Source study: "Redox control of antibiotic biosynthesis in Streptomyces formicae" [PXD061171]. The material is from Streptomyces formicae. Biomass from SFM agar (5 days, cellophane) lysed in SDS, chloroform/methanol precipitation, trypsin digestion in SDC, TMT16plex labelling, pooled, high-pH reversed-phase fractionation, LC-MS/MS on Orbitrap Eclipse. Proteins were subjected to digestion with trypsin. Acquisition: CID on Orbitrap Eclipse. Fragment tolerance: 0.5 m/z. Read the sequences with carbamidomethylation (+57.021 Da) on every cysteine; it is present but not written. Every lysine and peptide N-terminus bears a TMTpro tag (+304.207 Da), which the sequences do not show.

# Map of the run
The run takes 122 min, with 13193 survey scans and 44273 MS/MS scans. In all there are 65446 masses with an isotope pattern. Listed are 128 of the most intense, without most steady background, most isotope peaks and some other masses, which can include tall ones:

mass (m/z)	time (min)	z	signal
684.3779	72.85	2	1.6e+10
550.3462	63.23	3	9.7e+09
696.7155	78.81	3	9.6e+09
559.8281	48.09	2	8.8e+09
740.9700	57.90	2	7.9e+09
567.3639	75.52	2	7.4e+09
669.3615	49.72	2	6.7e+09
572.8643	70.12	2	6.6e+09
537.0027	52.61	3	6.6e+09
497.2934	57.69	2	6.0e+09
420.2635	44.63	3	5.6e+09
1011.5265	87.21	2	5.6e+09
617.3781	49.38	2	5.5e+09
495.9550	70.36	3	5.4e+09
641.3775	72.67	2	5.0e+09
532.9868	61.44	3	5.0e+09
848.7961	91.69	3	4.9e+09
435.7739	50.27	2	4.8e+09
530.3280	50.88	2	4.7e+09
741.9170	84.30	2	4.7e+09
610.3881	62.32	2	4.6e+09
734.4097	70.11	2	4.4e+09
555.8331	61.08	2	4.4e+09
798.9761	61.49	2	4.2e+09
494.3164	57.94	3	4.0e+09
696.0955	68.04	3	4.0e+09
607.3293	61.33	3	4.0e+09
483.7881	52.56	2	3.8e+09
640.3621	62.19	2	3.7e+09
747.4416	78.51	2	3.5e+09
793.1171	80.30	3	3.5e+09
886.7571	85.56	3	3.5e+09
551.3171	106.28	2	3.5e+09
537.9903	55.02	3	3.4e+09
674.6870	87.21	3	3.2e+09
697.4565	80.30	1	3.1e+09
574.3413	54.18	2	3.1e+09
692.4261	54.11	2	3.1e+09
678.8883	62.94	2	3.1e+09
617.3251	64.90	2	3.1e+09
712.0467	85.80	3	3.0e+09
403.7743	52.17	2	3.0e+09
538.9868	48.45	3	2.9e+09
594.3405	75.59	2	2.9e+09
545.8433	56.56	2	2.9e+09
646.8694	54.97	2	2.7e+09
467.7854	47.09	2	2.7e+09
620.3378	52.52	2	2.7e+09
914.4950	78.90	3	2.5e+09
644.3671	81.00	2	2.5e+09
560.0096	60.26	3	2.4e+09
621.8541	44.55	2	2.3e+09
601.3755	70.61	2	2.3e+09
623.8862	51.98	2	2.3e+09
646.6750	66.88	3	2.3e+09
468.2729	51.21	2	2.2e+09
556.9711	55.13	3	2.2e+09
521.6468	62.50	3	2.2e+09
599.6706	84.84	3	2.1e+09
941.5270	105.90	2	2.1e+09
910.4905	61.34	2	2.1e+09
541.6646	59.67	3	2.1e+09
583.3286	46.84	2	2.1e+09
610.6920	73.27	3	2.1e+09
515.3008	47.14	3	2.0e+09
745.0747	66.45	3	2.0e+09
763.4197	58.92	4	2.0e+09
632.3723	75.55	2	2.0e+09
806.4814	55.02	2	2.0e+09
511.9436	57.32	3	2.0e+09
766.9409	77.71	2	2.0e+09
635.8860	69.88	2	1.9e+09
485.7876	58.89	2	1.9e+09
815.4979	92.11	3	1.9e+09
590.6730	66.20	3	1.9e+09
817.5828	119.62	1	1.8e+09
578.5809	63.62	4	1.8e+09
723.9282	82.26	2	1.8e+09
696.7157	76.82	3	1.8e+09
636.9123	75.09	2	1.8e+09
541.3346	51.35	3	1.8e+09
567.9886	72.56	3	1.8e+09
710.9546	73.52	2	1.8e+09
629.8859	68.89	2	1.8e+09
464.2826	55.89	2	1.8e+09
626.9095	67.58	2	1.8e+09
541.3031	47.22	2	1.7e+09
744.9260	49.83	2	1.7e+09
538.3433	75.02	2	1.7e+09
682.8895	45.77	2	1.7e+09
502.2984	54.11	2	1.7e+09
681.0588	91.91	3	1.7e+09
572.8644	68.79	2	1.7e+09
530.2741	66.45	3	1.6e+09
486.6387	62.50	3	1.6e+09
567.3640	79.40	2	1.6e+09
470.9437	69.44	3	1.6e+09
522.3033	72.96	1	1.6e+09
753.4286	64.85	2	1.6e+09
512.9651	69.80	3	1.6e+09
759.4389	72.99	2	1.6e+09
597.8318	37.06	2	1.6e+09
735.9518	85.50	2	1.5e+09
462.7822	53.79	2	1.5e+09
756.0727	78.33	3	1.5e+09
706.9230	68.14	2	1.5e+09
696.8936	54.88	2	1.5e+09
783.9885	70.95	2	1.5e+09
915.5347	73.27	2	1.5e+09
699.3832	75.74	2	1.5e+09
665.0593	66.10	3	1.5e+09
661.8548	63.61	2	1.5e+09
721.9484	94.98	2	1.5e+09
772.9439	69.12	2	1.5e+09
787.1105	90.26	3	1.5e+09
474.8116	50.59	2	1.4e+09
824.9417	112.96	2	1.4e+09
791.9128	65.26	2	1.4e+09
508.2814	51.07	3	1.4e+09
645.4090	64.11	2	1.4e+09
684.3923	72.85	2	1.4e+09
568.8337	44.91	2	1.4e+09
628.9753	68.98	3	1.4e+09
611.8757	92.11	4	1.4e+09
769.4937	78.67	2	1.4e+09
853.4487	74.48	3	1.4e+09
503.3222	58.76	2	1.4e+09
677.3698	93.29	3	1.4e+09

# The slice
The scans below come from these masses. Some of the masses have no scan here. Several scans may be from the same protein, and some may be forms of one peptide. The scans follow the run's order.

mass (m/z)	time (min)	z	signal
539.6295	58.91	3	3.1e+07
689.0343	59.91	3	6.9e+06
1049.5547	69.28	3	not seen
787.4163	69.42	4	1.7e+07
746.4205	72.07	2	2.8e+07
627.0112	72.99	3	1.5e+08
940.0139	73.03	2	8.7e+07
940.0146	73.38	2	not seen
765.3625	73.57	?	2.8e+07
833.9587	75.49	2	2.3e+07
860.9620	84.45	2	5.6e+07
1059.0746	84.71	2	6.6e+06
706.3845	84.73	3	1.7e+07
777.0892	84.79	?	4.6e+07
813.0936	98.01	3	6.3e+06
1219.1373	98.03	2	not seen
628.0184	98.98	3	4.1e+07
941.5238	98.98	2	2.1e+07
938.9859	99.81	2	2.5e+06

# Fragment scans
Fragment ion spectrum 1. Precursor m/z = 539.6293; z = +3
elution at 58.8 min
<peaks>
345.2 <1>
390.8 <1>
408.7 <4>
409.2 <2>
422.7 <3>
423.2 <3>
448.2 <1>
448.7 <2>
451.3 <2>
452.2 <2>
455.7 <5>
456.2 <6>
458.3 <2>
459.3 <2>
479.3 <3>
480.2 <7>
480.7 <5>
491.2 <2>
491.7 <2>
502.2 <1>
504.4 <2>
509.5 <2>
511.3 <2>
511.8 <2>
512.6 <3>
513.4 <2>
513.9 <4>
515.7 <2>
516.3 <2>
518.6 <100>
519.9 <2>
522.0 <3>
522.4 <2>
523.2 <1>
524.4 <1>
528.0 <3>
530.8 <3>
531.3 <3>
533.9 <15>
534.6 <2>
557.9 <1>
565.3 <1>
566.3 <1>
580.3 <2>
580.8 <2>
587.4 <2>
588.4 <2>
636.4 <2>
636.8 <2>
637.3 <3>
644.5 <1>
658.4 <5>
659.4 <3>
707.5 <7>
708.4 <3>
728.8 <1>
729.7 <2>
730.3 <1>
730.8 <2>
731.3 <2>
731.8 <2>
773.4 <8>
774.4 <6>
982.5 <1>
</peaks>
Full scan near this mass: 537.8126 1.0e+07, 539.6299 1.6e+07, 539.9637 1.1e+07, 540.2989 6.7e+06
Leading candidate: M(ox)LAAHDAELLGR (almost certain)
From: N5-carboxyaminoimidazole ribonucleotide mutase (purE, A0A291Q971)
What each peak is: 452.2 is b1; 458.3 is y4; 518.6 is y10-NH3++; 533.9 is parent-H2O+++; 587.4 is y5; 636.4 is b3; 636.8 is b9++; 658.4 is y6; 707.5 is b4; 708.4 is b4 M+1; 773.4 is y7

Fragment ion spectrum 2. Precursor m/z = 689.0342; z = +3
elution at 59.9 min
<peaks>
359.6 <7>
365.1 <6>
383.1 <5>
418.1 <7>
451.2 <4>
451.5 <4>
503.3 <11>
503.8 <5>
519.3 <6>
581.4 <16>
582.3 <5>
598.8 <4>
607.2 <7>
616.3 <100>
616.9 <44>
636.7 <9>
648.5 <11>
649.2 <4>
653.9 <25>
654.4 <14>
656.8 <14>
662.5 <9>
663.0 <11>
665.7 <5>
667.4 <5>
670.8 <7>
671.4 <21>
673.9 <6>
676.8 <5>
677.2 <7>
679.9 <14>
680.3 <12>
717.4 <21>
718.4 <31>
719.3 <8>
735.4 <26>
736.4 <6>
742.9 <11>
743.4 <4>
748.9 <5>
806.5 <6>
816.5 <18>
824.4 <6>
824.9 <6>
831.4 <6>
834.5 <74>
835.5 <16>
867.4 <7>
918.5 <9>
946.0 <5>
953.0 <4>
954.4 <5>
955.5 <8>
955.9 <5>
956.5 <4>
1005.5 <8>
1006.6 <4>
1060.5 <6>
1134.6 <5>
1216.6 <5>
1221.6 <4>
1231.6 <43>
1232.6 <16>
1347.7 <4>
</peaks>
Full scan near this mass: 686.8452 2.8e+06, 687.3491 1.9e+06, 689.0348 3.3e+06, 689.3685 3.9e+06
Leading candidate: TLESVPESSIHYTAAR (almost certain)
From: Serine/threonine-protein kinase PknG (KY5_2808, A0A291Q8I0)
What each peak is: 503.3 is y9++; 519.3 is b2; 581.4 is y5; 582.3 is y5 M+1; 616.3 is y11++; 648.5 is b3; 656.8 is y12-H2O++; 717.4 is b4-H2O; 718.4 is y6; 719.3 is y6 M+1; 735.4 is b4; 736.4 is b4 M+1; 742.9 is b11++; 806.5 is a5; 816.5 is b5-H2O; 824.4 is b12++; 831.4 is y7; 834.5 is b5; 835.5 is b5 M+1; 918.5 is y8; 946.0 is b15++; 1005.5 is y9; 1006.6 is y9 M+1; 1060.5 is b7; 1134.6 is y10; 1216.6 is b9-H2O; 1231.6 is y11; 1232.6 is y11 M+1; 1347.7 is b10

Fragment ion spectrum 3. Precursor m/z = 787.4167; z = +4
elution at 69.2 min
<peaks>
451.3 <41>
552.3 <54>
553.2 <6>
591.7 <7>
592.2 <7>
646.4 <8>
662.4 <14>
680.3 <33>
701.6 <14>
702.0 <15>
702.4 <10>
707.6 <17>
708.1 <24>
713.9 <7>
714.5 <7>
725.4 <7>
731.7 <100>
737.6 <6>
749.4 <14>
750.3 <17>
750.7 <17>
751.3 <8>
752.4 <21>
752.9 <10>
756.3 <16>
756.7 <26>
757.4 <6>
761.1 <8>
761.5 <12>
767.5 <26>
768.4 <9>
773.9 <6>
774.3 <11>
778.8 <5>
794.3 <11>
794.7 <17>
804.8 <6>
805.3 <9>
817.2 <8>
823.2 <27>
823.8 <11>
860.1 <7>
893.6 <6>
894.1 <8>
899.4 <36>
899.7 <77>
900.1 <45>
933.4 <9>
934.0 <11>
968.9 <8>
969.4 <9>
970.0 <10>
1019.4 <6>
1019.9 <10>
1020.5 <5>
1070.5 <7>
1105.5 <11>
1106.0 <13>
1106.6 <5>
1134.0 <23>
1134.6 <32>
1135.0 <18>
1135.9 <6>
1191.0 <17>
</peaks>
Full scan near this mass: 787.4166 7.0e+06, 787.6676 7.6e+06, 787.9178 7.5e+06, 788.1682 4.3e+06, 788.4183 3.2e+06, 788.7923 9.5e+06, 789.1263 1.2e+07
Leading candidate: TGRDGYVEPSEIGEAATTAGLSQTK (almost certain)
From: DUF3052 domain-containing protein (KY5_2446c, A0A291Q7R5)
What each peak is: 451.3 is y1; 552.3 is y2; 553.2 is y2 M+1; 662.4 is y3-H2O; 680.3 is y3; 749.4 is y4-H2O; 767.5 is y4; 768.4 is y4 M+1; 805.3 is b12++; 933.4 is b15++; 969.4 is b16++; 1019.9 is b17++; 1106.0 is b19++; 1134.0 is b20++; 1191.0 is b21++

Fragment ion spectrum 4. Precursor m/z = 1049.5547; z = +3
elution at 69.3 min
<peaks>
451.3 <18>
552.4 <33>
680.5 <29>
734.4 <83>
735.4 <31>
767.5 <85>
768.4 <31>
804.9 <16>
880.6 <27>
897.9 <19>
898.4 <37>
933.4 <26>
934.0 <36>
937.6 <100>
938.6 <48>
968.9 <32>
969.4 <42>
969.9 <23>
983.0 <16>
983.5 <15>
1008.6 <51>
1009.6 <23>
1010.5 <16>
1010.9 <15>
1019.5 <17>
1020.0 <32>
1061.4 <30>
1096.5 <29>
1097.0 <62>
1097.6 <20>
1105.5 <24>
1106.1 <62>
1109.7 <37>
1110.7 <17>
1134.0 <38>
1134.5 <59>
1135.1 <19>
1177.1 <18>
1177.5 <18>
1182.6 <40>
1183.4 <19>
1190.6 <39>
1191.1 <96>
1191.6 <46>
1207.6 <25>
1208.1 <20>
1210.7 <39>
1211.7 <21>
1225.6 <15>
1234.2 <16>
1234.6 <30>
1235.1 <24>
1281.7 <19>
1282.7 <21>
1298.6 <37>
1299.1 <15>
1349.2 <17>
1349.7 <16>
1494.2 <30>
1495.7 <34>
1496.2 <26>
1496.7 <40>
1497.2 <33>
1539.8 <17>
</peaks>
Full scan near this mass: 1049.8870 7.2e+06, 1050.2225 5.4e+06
Same neutral mass as scan 3, at another charge and at about the same time. Shared peaks include that scan's b17++, b19++, b20++, b21++, y1, y2, y3 and y4.
Leading candidate: TGRDGYVEPSEIGEAATTAGLSQTK (almost certain)
From: DUF3052 domain-containing protein (KY5_2446c, A0A291Q7R5)
What each peak is: 451.3 is y1; 552.4 is y2; 680.5 is y3; 734.4 is b4; 735.4 is b4 M+1; 767.5 is y4; 768.4 is y4 M+1; 804.9 is b12++; 880.6 is y5; 898.4 is b14++; 933.4 is b15++; 937.6 is y6; 938.6 is y6 M+1; 969.4 is b16++; 983.0 is y17++; 1008.6 is y7; 1009.6 is y7 M+1; 1020.0 is b17++; 1096.5 is b19-H2O++; 1097.0 is y19++; 1105.5 is b19++; 1109.7 is y8; 1110.7 is y8 M+1; 1134.5 is b20++; 1182.6 is b8; 1191.1 is b21++; 1207.6 is y21++; 1210.7 is y9; 1211.7 is y9 M+1; 1225.6 is b22-NH3++ or b22-H2O++; 1234.6 is b22++; 1281.7 is y10; 1298.6 is b23++; 1349.2 is b24++; 1349.7 is b10-NH3; 1495.7 is b11

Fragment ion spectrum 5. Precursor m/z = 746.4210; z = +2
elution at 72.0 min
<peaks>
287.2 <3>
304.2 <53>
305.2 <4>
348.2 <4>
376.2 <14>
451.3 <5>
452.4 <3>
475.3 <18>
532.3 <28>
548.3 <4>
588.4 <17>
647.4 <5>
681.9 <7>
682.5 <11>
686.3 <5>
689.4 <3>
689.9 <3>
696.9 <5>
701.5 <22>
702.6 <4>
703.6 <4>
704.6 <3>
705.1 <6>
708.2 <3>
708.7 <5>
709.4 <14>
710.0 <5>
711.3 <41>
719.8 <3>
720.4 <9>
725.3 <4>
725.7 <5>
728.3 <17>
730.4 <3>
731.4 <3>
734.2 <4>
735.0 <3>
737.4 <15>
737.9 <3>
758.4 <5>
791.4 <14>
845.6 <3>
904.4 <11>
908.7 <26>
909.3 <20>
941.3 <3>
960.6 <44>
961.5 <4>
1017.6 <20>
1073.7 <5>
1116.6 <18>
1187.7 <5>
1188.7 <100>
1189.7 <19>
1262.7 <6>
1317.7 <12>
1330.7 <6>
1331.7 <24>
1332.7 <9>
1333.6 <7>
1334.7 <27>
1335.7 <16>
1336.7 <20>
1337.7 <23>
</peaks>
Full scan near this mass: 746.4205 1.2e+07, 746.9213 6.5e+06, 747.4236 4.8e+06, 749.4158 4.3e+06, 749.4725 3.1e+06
Leading candidate: AVLLGSDLDER (almost certain)
From: Serine/threonine-protein kinase PknG (KY5_2808, A0A291Q8I0)
What each peak is: 287.2 is y2-NH3; 304.2 is y2; 348.2 is a1; 376.2 is b1; 475.3 is b2; 532.3 is y4; 588.4 is b3; 647.4 is y5; 701.5 is b4; 702.6 is b4 M+1; 737.4 is parent-H2O++; 758.4 is b5; 791.4 is y7; 845.6 is b6; 904.4 is y8; 960.6 is b7; 961.5 is b7 M+1; 1017.6 is y9; 1073.7 is b8; 1116.6 is y10; 1188.7 is b9; 1189.7 is b9 M+1; 1317.7 is b10

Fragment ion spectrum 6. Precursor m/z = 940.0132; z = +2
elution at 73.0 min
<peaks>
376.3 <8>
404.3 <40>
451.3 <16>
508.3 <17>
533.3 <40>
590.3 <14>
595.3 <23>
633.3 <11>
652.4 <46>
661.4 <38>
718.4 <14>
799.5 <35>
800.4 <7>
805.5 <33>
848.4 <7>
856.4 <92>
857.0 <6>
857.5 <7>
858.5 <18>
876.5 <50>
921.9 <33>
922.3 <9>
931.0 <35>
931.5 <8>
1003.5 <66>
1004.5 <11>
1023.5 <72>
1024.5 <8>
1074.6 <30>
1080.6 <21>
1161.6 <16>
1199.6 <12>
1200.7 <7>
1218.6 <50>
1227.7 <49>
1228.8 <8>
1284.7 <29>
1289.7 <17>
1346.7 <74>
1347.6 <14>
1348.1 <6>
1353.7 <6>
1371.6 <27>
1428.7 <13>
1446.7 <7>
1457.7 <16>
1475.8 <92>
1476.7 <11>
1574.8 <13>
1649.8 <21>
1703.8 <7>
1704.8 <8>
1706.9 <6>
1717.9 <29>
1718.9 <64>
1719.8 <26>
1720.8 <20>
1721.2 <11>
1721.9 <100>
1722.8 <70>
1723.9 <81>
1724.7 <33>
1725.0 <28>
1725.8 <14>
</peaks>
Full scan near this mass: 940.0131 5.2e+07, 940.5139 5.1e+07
Leading candidate: VEGAGSAFGFGSGK (almost certain)
From: N5-carboxyaminoimidazole ribonucleotide mutase (purE, A0A291Q971)
What each peak is: 376.3 is a1; 404.3 is b1; 451.3 is y1; 508.3 is y2; 533.3 is b2; 590.3 is b3; 595.3 is y3; 633.3 is a4; 652.4 is y4; 661.4 is b4; 718.4 is b5; 799.5 is y5; 800.4 is y5 M+1; 805.5 is b6; 848.4 is a7; 856.4 is y6; 858.5 is b7-H2O; 876.5 is b7; 931.0 is parent-H2O++; 1003.5 is y7; 1004.5 is y7 M+1; 1023.5 is b8; 1024.5 is b8 M+1; 1074.6 is y8; 1080.6 is b9; 1161.6 is y9; 1199.6 is a10; 1218.6 is y10; 1227.7 is b10; 1228.8 is b10 M+1; 1284.7 is b11; 1289.7 is y11; 1346.7 is y12; 1347.6 is y12 M+1; 1353.7 is b12-H2O; 1371.6 is b12; 1428.7 is b13; 1457.7 is y13-H2O; 1475.8 is y13; 1476.7 is y13 M+1

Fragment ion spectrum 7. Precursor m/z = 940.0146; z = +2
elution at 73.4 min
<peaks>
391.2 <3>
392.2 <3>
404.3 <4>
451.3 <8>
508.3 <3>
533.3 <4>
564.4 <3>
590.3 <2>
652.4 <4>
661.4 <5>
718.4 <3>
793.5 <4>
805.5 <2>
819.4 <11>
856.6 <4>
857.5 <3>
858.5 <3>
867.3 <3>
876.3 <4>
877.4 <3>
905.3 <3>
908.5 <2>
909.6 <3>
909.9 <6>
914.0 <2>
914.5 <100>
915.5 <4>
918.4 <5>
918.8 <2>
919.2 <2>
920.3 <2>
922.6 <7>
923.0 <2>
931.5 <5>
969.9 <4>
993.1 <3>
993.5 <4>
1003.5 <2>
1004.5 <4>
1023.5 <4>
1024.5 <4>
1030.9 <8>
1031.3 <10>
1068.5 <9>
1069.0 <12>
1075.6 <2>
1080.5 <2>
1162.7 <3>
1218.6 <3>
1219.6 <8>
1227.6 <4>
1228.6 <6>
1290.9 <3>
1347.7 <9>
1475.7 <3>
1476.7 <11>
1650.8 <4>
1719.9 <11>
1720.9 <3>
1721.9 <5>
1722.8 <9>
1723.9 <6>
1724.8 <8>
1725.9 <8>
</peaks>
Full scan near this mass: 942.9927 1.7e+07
Same precursor as scan 6 and at about the same time. Shared peaks include that scan's b10, y1, y2, y4, y6, y7, y10 and y13.
Leading candidate: VEGAGSAFGFGSGK (highly likely)
From: N5-carboxyaminoimidazole ribonucleotide mutase (purE, A0A291Q971)
What each peak is: 404.3 is b1; 451.3 is y1; 508.3 is y2; 533.3 is b2; 590.3 is b3; 652.4 is y4; 661.4 is b4; 718.4 is b5; 805.5 is b6; 856.6 is y6; 857.5 is y6 M+1; 858.5 is b7-H2O; 876.3 is b7; 1003.5 is y7; 1023.5 is b8; 1080.5 is b9; 1218.6 is y10; 1227.6 is b10; 1475.7 is y13

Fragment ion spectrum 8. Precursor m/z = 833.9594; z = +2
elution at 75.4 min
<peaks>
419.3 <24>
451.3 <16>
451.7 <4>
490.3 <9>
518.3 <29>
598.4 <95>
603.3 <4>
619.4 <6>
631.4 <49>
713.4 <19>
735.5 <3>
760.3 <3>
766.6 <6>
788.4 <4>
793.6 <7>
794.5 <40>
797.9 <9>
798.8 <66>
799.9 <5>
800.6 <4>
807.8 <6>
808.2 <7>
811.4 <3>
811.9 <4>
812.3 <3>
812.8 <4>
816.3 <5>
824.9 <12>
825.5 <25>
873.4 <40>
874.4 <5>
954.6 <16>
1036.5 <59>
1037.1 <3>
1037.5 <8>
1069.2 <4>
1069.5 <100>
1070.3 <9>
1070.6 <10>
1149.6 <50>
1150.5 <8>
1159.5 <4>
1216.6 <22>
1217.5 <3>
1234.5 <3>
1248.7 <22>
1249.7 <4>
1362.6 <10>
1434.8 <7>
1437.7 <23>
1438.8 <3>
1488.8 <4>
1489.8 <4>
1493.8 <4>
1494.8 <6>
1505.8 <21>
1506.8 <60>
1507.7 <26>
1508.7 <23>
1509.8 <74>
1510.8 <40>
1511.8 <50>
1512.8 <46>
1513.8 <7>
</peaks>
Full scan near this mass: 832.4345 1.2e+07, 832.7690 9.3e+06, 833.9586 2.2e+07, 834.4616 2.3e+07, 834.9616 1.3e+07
Leading candidate: NVLYCDFK (almost certain)
From: Serine/threonine-protein kinase PknG (KY5_2808, A0A291Q8I0)
What each peak is: 419.3 is b1; 451.3 is y1; 490.3 is a2; 518.3 is b2; 598.4 is y2; 603.3 is a3; 631.4 is b3; 713.4 is y3; 766.6 is a4; 794.5 is b4; 824.9 is parent-H2O++; 873.4 is y4; 874.4 is y4 M+1; 954.6 is b5; 1036.5 is y5; 1069.5 is b6; 1149.6 is y6; 1150.5 is y6 M+1; 1216.6 is b7; 1217.5 is b7 M+1; 1248.7 is y7; 1249.7 is y7 M+1

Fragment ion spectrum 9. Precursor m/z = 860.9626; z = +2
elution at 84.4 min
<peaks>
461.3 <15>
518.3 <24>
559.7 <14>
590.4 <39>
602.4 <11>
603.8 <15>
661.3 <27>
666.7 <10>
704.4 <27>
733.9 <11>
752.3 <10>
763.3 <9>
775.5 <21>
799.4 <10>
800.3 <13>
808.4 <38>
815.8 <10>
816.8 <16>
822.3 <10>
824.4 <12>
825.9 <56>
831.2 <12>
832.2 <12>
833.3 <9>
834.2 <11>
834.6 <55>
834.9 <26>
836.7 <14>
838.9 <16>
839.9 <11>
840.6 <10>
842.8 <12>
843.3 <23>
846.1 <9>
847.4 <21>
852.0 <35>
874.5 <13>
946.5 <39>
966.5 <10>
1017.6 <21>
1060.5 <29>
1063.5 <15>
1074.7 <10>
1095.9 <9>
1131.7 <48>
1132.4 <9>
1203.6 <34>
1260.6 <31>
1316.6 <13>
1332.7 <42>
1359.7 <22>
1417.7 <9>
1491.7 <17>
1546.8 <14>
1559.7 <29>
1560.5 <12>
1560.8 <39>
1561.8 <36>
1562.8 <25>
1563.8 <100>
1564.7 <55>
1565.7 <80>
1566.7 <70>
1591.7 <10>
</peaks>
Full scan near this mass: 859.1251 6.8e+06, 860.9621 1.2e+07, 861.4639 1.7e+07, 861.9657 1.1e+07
Leading candidate: GVEAWVAGEITER (almost certain)
From: Phosphoribosylformylglycinamidine cyclo-ligase (purM, A0A291QBQ2)
What each peak is: 461.3 is b2; 518.3 is y4; 590.4 is b3; 661.3 is b4; 704.4 is y6; 775.5 is y7; 847.4 is b5; 852.0 is parent-H2O++; 874.5 is y8; 946.5 is b6; 1017.6 is b7; 1060.5 is y9; 1074.7 is b8; 1131.7 is y10; 1203.6 is b9; 1260.6 is y11; 1316.6 is b10; 1359.7 is y12; 1417.7 is b11; 1546.8 is b12

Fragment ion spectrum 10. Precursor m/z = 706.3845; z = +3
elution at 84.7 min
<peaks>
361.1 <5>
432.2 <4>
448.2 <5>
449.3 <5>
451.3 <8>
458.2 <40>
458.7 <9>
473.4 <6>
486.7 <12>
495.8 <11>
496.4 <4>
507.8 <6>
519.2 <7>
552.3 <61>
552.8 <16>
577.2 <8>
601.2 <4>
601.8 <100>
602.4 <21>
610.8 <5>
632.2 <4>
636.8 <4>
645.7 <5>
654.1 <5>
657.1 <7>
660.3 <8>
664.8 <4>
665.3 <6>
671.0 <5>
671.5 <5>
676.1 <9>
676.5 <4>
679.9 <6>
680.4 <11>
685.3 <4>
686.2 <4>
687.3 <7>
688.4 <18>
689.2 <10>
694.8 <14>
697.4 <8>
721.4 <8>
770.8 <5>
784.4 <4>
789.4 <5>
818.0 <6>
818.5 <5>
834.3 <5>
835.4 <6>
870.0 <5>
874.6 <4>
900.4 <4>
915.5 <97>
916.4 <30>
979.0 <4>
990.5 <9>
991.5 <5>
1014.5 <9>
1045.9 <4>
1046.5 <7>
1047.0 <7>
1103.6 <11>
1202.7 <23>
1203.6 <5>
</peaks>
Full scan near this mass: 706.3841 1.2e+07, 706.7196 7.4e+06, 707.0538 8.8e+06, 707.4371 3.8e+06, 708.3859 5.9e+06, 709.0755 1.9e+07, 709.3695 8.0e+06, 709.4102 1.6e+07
Leading candidate: LGGLDTELVPGELSAGER (almost certain)
From: ABC transporter ATP-binding protein (KY5_2386c, A0A291Q7J4)
What each peak is: 361.1 is y3; 432.2 is y4; 458.2 is y9++; 495.8 is b7++; 507.8 is y10++; 519.2 is y5; 552.3 is b8++; 601.8 is b9++; 818.5 is y8; 915.5 is y9; 916.4 is y9 M+1; 990.5 is b7; 991.5 is b7 M+1; 1014.5 is y10; 1103.6 is b8; 1202.7 is b9; 1203.6 is b9 M+1

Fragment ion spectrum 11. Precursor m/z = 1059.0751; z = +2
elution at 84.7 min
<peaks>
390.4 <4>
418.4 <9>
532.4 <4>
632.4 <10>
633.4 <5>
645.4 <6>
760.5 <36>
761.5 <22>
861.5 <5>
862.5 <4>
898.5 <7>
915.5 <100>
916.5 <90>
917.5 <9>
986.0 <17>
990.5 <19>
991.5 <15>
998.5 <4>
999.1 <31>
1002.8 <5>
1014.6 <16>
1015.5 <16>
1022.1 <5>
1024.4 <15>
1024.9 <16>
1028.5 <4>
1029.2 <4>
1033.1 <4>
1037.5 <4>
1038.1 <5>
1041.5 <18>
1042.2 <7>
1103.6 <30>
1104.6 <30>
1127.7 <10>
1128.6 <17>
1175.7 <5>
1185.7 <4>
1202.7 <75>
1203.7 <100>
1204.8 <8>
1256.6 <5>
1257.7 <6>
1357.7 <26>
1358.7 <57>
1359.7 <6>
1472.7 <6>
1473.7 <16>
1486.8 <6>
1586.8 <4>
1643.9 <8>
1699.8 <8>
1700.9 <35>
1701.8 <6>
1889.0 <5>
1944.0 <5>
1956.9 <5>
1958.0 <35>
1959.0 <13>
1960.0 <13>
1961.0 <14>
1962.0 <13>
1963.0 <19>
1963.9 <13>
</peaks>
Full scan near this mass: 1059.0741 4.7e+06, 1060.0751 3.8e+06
Same neutral mass as scan 10, at another charge and at about the same time. The peaks in common include that scan's b7, b8, b9, y9 and y10.
Leading candidate: LGGLDTELVPGELSAGER (almost certain)
From: ABC transporter ATP-binding protein (KY5_2386c, A0A291Q7J4)
What each peak is: 390.4 is a1; 418.4 is b1; 532.4 is b3; 632.4 is y6; 633.4 is y6 M+1; 645.4 is b4; 760.5 is b5; 861.5 is b6; 898.5 is y9-NH3; 915.5 is y9; 990.5 is b7; 991.5 is b7 M+1; 1014.6 is y10; 1103.6 is b8; 1127.7 is y11; 1185.7 is b9-NH3; 1202.7 is b9; 1256.6 is y12; 1357.7 is y13; 1472.7 is y14; 1699.8 is y17

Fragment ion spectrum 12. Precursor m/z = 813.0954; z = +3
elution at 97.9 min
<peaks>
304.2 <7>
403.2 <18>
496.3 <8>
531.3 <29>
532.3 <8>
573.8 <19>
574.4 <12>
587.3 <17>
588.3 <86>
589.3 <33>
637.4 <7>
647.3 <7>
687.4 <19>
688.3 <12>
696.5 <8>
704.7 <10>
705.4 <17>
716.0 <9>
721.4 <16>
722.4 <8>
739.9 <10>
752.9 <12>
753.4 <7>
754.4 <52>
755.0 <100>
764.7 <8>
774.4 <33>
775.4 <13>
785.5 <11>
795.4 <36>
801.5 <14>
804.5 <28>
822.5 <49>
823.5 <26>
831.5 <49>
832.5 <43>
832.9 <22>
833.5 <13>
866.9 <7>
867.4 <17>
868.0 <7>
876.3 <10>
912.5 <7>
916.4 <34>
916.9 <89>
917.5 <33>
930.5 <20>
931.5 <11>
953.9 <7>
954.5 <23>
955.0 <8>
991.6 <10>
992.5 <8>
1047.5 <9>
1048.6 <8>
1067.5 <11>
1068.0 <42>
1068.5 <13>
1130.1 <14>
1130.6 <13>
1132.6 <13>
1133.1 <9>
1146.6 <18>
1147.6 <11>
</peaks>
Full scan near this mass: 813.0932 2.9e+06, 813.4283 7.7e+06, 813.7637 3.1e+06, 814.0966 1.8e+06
Leading candidate: ETWTPGAVFDVVGSVGQVER (almost certain)
From: Phosphoribosylformylglycinamidine cyclo-ligase (purM, A0A291QBQ2)
What each peak is: 304.2 is y2; 403.2 is y3; 531.3 is y4; 532.3 is y4 M+1; 588.3 is y5; 589.3 is y5 M+1; 637.4 is y12-H2O++; 647.3 is b9++; 687.4 is y6; 721.4 is b3; 722.4 is b3 M+1; 754.4 is b11++; 774.4 is y7; 775.4 is y7 M+1; 822.5 is b4; 823.5 is b4 M+1; 831.5 is y8; 866.9 is b14-H2O++; 912.5 is y9-H2O; 916.4 is b15-H2O++; 930.5 is y9; 931.5 is y9 M+1; 953.9 is b16++; 1047.5 is b7; 1068.0 is b18++; 1146.6 is b8; 1147.6 is b8 M+1

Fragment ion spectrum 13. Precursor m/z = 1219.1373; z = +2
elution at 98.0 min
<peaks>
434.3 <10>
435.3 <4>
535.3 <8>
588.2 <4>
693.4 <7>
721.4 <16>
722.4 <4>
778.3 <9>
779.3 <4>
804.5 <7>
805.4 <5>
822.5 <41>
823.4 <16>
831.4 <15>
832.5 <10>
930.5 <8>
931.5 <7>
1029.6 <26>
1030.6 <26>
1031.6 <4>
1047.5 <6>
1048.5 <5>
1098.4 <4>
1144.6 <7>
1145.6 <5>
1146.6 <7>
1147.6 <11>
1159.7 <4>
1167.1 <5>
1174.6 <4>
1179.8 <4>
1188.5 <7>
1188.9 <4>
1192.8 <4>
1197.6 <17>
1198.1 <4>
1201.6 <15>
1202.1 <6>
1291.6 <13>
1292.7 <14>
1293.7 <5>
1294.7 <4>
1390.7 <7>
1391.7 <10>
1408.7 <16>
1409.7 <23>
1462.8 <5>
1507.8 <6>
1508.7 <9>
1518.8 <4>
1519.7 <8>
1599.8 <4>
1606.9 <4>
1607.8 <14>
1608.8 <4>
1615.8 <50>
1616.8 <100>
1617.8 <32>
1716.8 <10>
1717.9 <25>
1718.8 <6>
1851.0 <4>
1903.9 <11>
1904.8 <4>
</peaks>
Same neutral mass as scan 12, in a different charge state and at about the same time. The peaks in common include scan 12's b3, b4, b7, b8, y5, y8 and y9.
Leading candidate: ETWTPGAVFDVVGSVGQVER (almost certain)
From: Phosphoribosylformylglycinamidine cyclo-ligase (purM, A0A291QBQ2)
What each peak is: 434.3 is b1; 435.3 is b1 M+1; 535.3 is b2; 588.2 is y5; 693.4 is a3; 721.4 is b3; 722.4 is b3 M+1; 804.5 is b4-H2O; 822.5 is b4; 823.4 is b4 M+1; 831.4 is y8; 832.5 is y8 M+1; 930.5 is y9; 1029.6 is y10 or b7-H2O; 1047.5 is b7; 1144.6 is y11; 1145.6 is y11 M+1; 1146.6 is b8; 1291.6 is y12; 1293.7 is b9; 1294.7 is b9 M+1; 1391.7 is b10-NH3; 1408.7 is b10; 1507.8 is b11; 1518.8 is y15; 1606.9 is b12; 1615.8 is y16; 1716.8 is y17

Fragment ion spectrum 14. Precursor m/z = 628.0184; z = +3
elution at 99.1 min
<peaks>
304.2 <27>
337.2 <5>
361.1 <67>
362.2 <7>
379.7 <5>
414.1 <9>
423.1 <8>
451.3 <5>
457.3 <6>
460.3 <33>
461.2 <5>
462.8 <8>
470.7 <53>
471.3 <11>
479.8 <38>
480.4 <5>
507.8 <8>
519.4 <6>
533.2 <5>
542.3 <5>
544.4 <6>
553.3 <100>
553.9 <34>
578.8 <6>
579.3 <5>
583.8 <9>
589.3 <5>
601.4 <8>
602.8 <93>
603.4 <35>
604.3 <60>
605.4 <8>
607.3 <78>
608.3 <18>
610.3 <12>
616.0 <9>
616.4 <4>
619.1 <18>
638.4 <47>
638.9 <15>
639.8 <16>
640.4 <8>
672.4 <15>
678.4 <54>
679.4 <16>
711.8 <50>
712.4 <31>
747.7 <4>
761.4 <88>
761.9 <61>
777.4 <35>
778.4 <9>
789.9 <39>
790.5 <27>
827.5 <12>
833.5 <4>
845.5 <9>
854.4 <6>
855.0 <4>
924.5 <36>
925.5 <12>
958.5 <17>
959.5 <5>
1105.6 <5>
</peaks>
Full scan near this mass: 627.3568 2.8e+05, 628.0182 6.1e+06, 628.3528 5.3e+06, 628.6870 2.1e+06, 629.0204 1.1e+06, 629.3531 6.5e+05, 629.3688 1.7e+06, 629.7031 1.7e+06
Leading candidate: EVAPGSLFVAFVGER (almost certain)
From: UDP-N-acetylmuramoyl-tripeptide--D-alanyl-D-alanine ligase (murF, A0A291Q6E9)
What each peak is: 304.2 is y2; 361.1 is y3; 362.2 is y3 M+1; 460.3 is y4; 461.2 is y4 M+1; 462.8 is y8++; 470.7 is b7-H2O++; 479.8 is b7++; 519.4 is y9++; 533.2 is b2; 544.4 is b8-H2O++; 553.3 is b8++; 589.3 is y5-H2O; 602.8 is b9++; 604.3 is b3; 605.4 is b3 M+1; 607.3 is y5; 608.3 is y5 M+1; 638.4 is b10++; 639.8 is y12++; 678.4 is y6; 679.4 is y6 M+1; 711.8 is b11++; 761.4 is b12++; 777.4 is y7; 778.4 is y7 M+1; 789.9 is b13++; 827.5 is b6-H2O; 845.5 is b6; 854.4 is b14++; 924.5 is y8; 925.5 is y8 M+1; 958.5 is b7; 959.5 is b7 M+1; 1105.6 is b8

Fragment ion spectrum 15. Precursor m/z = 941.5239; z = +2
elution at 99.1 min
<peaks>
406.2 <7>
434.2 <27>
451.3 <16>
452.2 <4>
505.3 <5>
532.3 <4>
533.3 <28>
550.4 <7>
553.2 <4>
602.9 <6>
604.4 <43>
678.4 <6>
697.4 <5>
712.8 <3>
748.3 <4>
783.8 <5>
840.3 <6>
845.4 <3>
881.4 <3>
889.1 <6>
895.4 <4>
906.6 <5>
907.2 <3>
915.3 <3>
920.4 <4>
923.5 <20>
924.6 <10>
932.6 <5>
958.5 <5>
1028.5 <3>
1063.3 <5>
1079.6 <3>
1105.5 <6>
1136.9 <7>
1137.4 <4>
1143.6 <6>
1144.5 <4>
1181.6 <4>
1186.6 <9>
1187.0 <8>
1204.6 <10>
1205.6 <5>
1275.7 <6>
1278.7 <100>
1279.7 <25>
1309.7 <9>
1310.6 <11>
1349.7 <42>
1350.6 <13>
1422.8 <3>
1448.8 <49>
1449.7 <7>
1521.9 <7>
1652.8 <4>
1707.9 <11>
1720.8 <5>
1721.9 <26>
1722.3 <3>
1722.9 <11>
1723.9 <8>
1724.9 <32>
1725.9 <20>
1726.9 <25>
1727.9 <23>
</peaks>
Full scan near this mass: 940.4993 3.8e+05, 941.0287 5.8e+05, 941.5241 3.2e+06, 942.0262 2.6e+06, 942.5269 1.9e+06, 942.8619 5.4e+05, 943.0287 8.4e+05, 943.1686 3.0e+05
Same neutral mass as scan 14, in a different charge state and at about the same time. Recurring here: scan 14's b2, b3, b6, b7, b8 and y6.
Leading candidate: EVAPGSLFVAFVGER (almost certain)
From: UDP-N-acetylmuramoyl-tripeptide--D-alanyl-D-alanine ligase (murF, A0A291Q6E9)
What each peak is: 406.2 is a1; 434.2 is b1; 505.3 is a2; 533.3 is b2; 604.4 is b3; 678.4 is y6; 845.4 is b6; 906.6 is y8-H2O; 932.6 is parent-H2O++; 958.5 is b7; 1105.5 is b8; 1181.6 is y11; 1186.6 is b9-H2O; 1204.6 is b9; 1205.6 is b9 M+1; 1275.7 is b10; 1278.7 is y12; 1279.7 is y12 M+1; 1349.7 is y13; 1350.6 is y13 M+1; 1422.8 is b11; 1448.8 is y14; 1449.7 is y14 M+1; 1521.9 is b12; 1707.9 is b14

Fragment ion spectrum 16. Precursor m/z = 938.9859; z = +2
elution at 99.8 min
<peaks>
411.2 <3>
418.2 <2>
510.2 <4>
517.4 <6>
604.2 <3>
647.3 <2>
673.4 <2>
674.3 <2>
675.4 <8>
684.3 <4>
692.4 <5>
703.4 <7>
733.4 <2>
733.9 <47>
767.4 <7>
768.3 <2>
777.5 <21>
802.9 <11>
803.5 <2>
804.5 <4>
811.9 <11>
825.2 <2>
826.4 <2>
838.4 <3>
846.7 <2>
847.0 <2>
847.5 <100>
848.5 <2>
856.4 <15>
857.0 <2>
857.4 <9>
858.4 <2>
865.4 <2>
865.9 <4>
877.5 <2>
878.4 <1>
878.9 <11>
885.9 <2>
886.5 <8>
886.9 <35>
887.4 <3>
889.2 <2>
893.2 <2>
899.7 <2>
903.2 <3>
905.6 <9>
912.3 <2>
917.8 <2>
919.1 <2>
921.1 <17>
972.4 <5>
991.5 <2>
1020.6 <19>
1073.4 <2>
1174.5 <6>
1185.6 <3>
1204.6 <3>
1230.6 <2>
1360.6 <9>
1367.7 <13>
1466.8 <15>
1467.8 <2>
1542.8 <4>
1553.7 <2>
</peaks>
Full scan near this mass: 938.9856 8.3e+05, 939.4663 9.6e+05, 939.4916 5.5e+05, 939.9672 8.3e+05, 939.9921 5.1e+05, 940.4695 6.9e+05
Leading candidate: LVWTTDPSYVSSAF (almost certain)
From: Serine/threonine-protein kinase PknG (KY5_2808, A0A291Q8I0)
What each peak is: 411.2 is y4; 510.2 is y5; 517.4 is b2; 673.4 is y6; 675.4 is a3; 703.4 is b3; 804.5 is b4; 857.4 is y8; 858.4 is y8 M+1; 877.5 is a5; 905.6 is b5; 972.4 is y9; 1020.6 is b6; 1174.5 is y11; 1204.6 is b8; 1360.6 is y12; 1367.7 is b9; 1466.8 is b10; 1467.8 is b10 M+1; 1553.7 is b11

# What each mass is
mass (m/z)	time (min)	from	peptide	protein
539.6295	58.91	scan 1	M(ox)LAAHDAELLGR	purE
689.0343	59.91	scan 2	TLESVPESSIHYTAAR	Serine/threonine-protein kinase PknG (A0A291Q8I0)
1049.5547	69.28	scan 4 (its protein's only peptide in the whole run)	TGRDGYVEPSEIGEAATTAGLSQTK	DUF3052 domain-containing protein (A0A291Q7R5) (rests on one peptide)
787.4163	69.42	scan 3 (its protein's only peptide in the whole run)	TGRDGYVEPSEIGEAATTAGLSQTK	DUF3052 domain-containing protein (A0A291Q7R5) (rests on one peptide)
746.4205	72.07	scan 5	AVLLGSDLDER	Serine/threonine-protein kinase PknG (A0A291Q8I0)
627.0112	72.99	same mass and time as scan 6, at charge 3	VEGAGSAFGFGSGK	purE
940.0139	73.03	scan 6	VEGAGSAFGFGSGK	purE
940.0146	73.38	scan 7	VEGAGSAFGFGSGK	purE
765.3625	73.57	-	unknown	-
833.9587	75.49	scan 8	NVLYCDFK	Serine/threonine-protein kinase PknG (A0A291Q8I0)
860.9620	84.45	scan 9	GVEAWVAGEITER	purM
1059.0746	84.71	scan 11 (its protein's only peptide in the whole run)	LGGLDTELVPGELSAGER	ABC transporter ATP-binding protein (A0A291Q7J4) (rests on one peptide)
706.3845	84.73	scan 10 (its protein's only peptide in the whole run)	LGGLDTELVPGELSAGER	ABC transporter ATP-binding protein (A0A291Q7J4) (rests on one peptide)
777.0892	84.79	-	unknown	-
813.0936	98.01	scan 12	ETWTPGAVFDVVGSVGQVER	purM
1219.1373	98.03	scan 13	ETWTPGAVFDVVGSVGQVER	purM
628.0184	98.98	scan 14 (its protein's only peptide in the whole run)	EVAPGSLFVAFVGER	murF (rests on one peptide)
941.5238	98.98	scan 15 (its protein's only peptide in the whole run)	EVAPGSLFVAFVGER	murF (rests on one peptide)
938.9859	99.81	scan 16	LVWTTDPSYVSSAF	Serine/threonine-protein kinase PknG (A0A291Q8I0)

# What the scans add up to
- Scans 1, 6 and 7: 2 peptides of N5-carboxyaminoimidazole ribonucleotide mutase (purE, A0A291Q971). These scans cover residues 121-132 and 155-168 of its 168 residues.
- Scans 2, 5, 8 and 16: 4 peptides of Serine/threonine-protein kinase PknG (KY5_2808, A0A291Q8I0). These scans cover residues 324-331, 663-676, 694-709 and 792-802 of its 841 residues.
- Scans 9, 12 and 13: 2 peptides of Phosphoribosylformylglycinamidine cyclo-ligase (purM, A0A291QBQ2). These scans cover residues 278-297 and 330-342 of its 357 residues.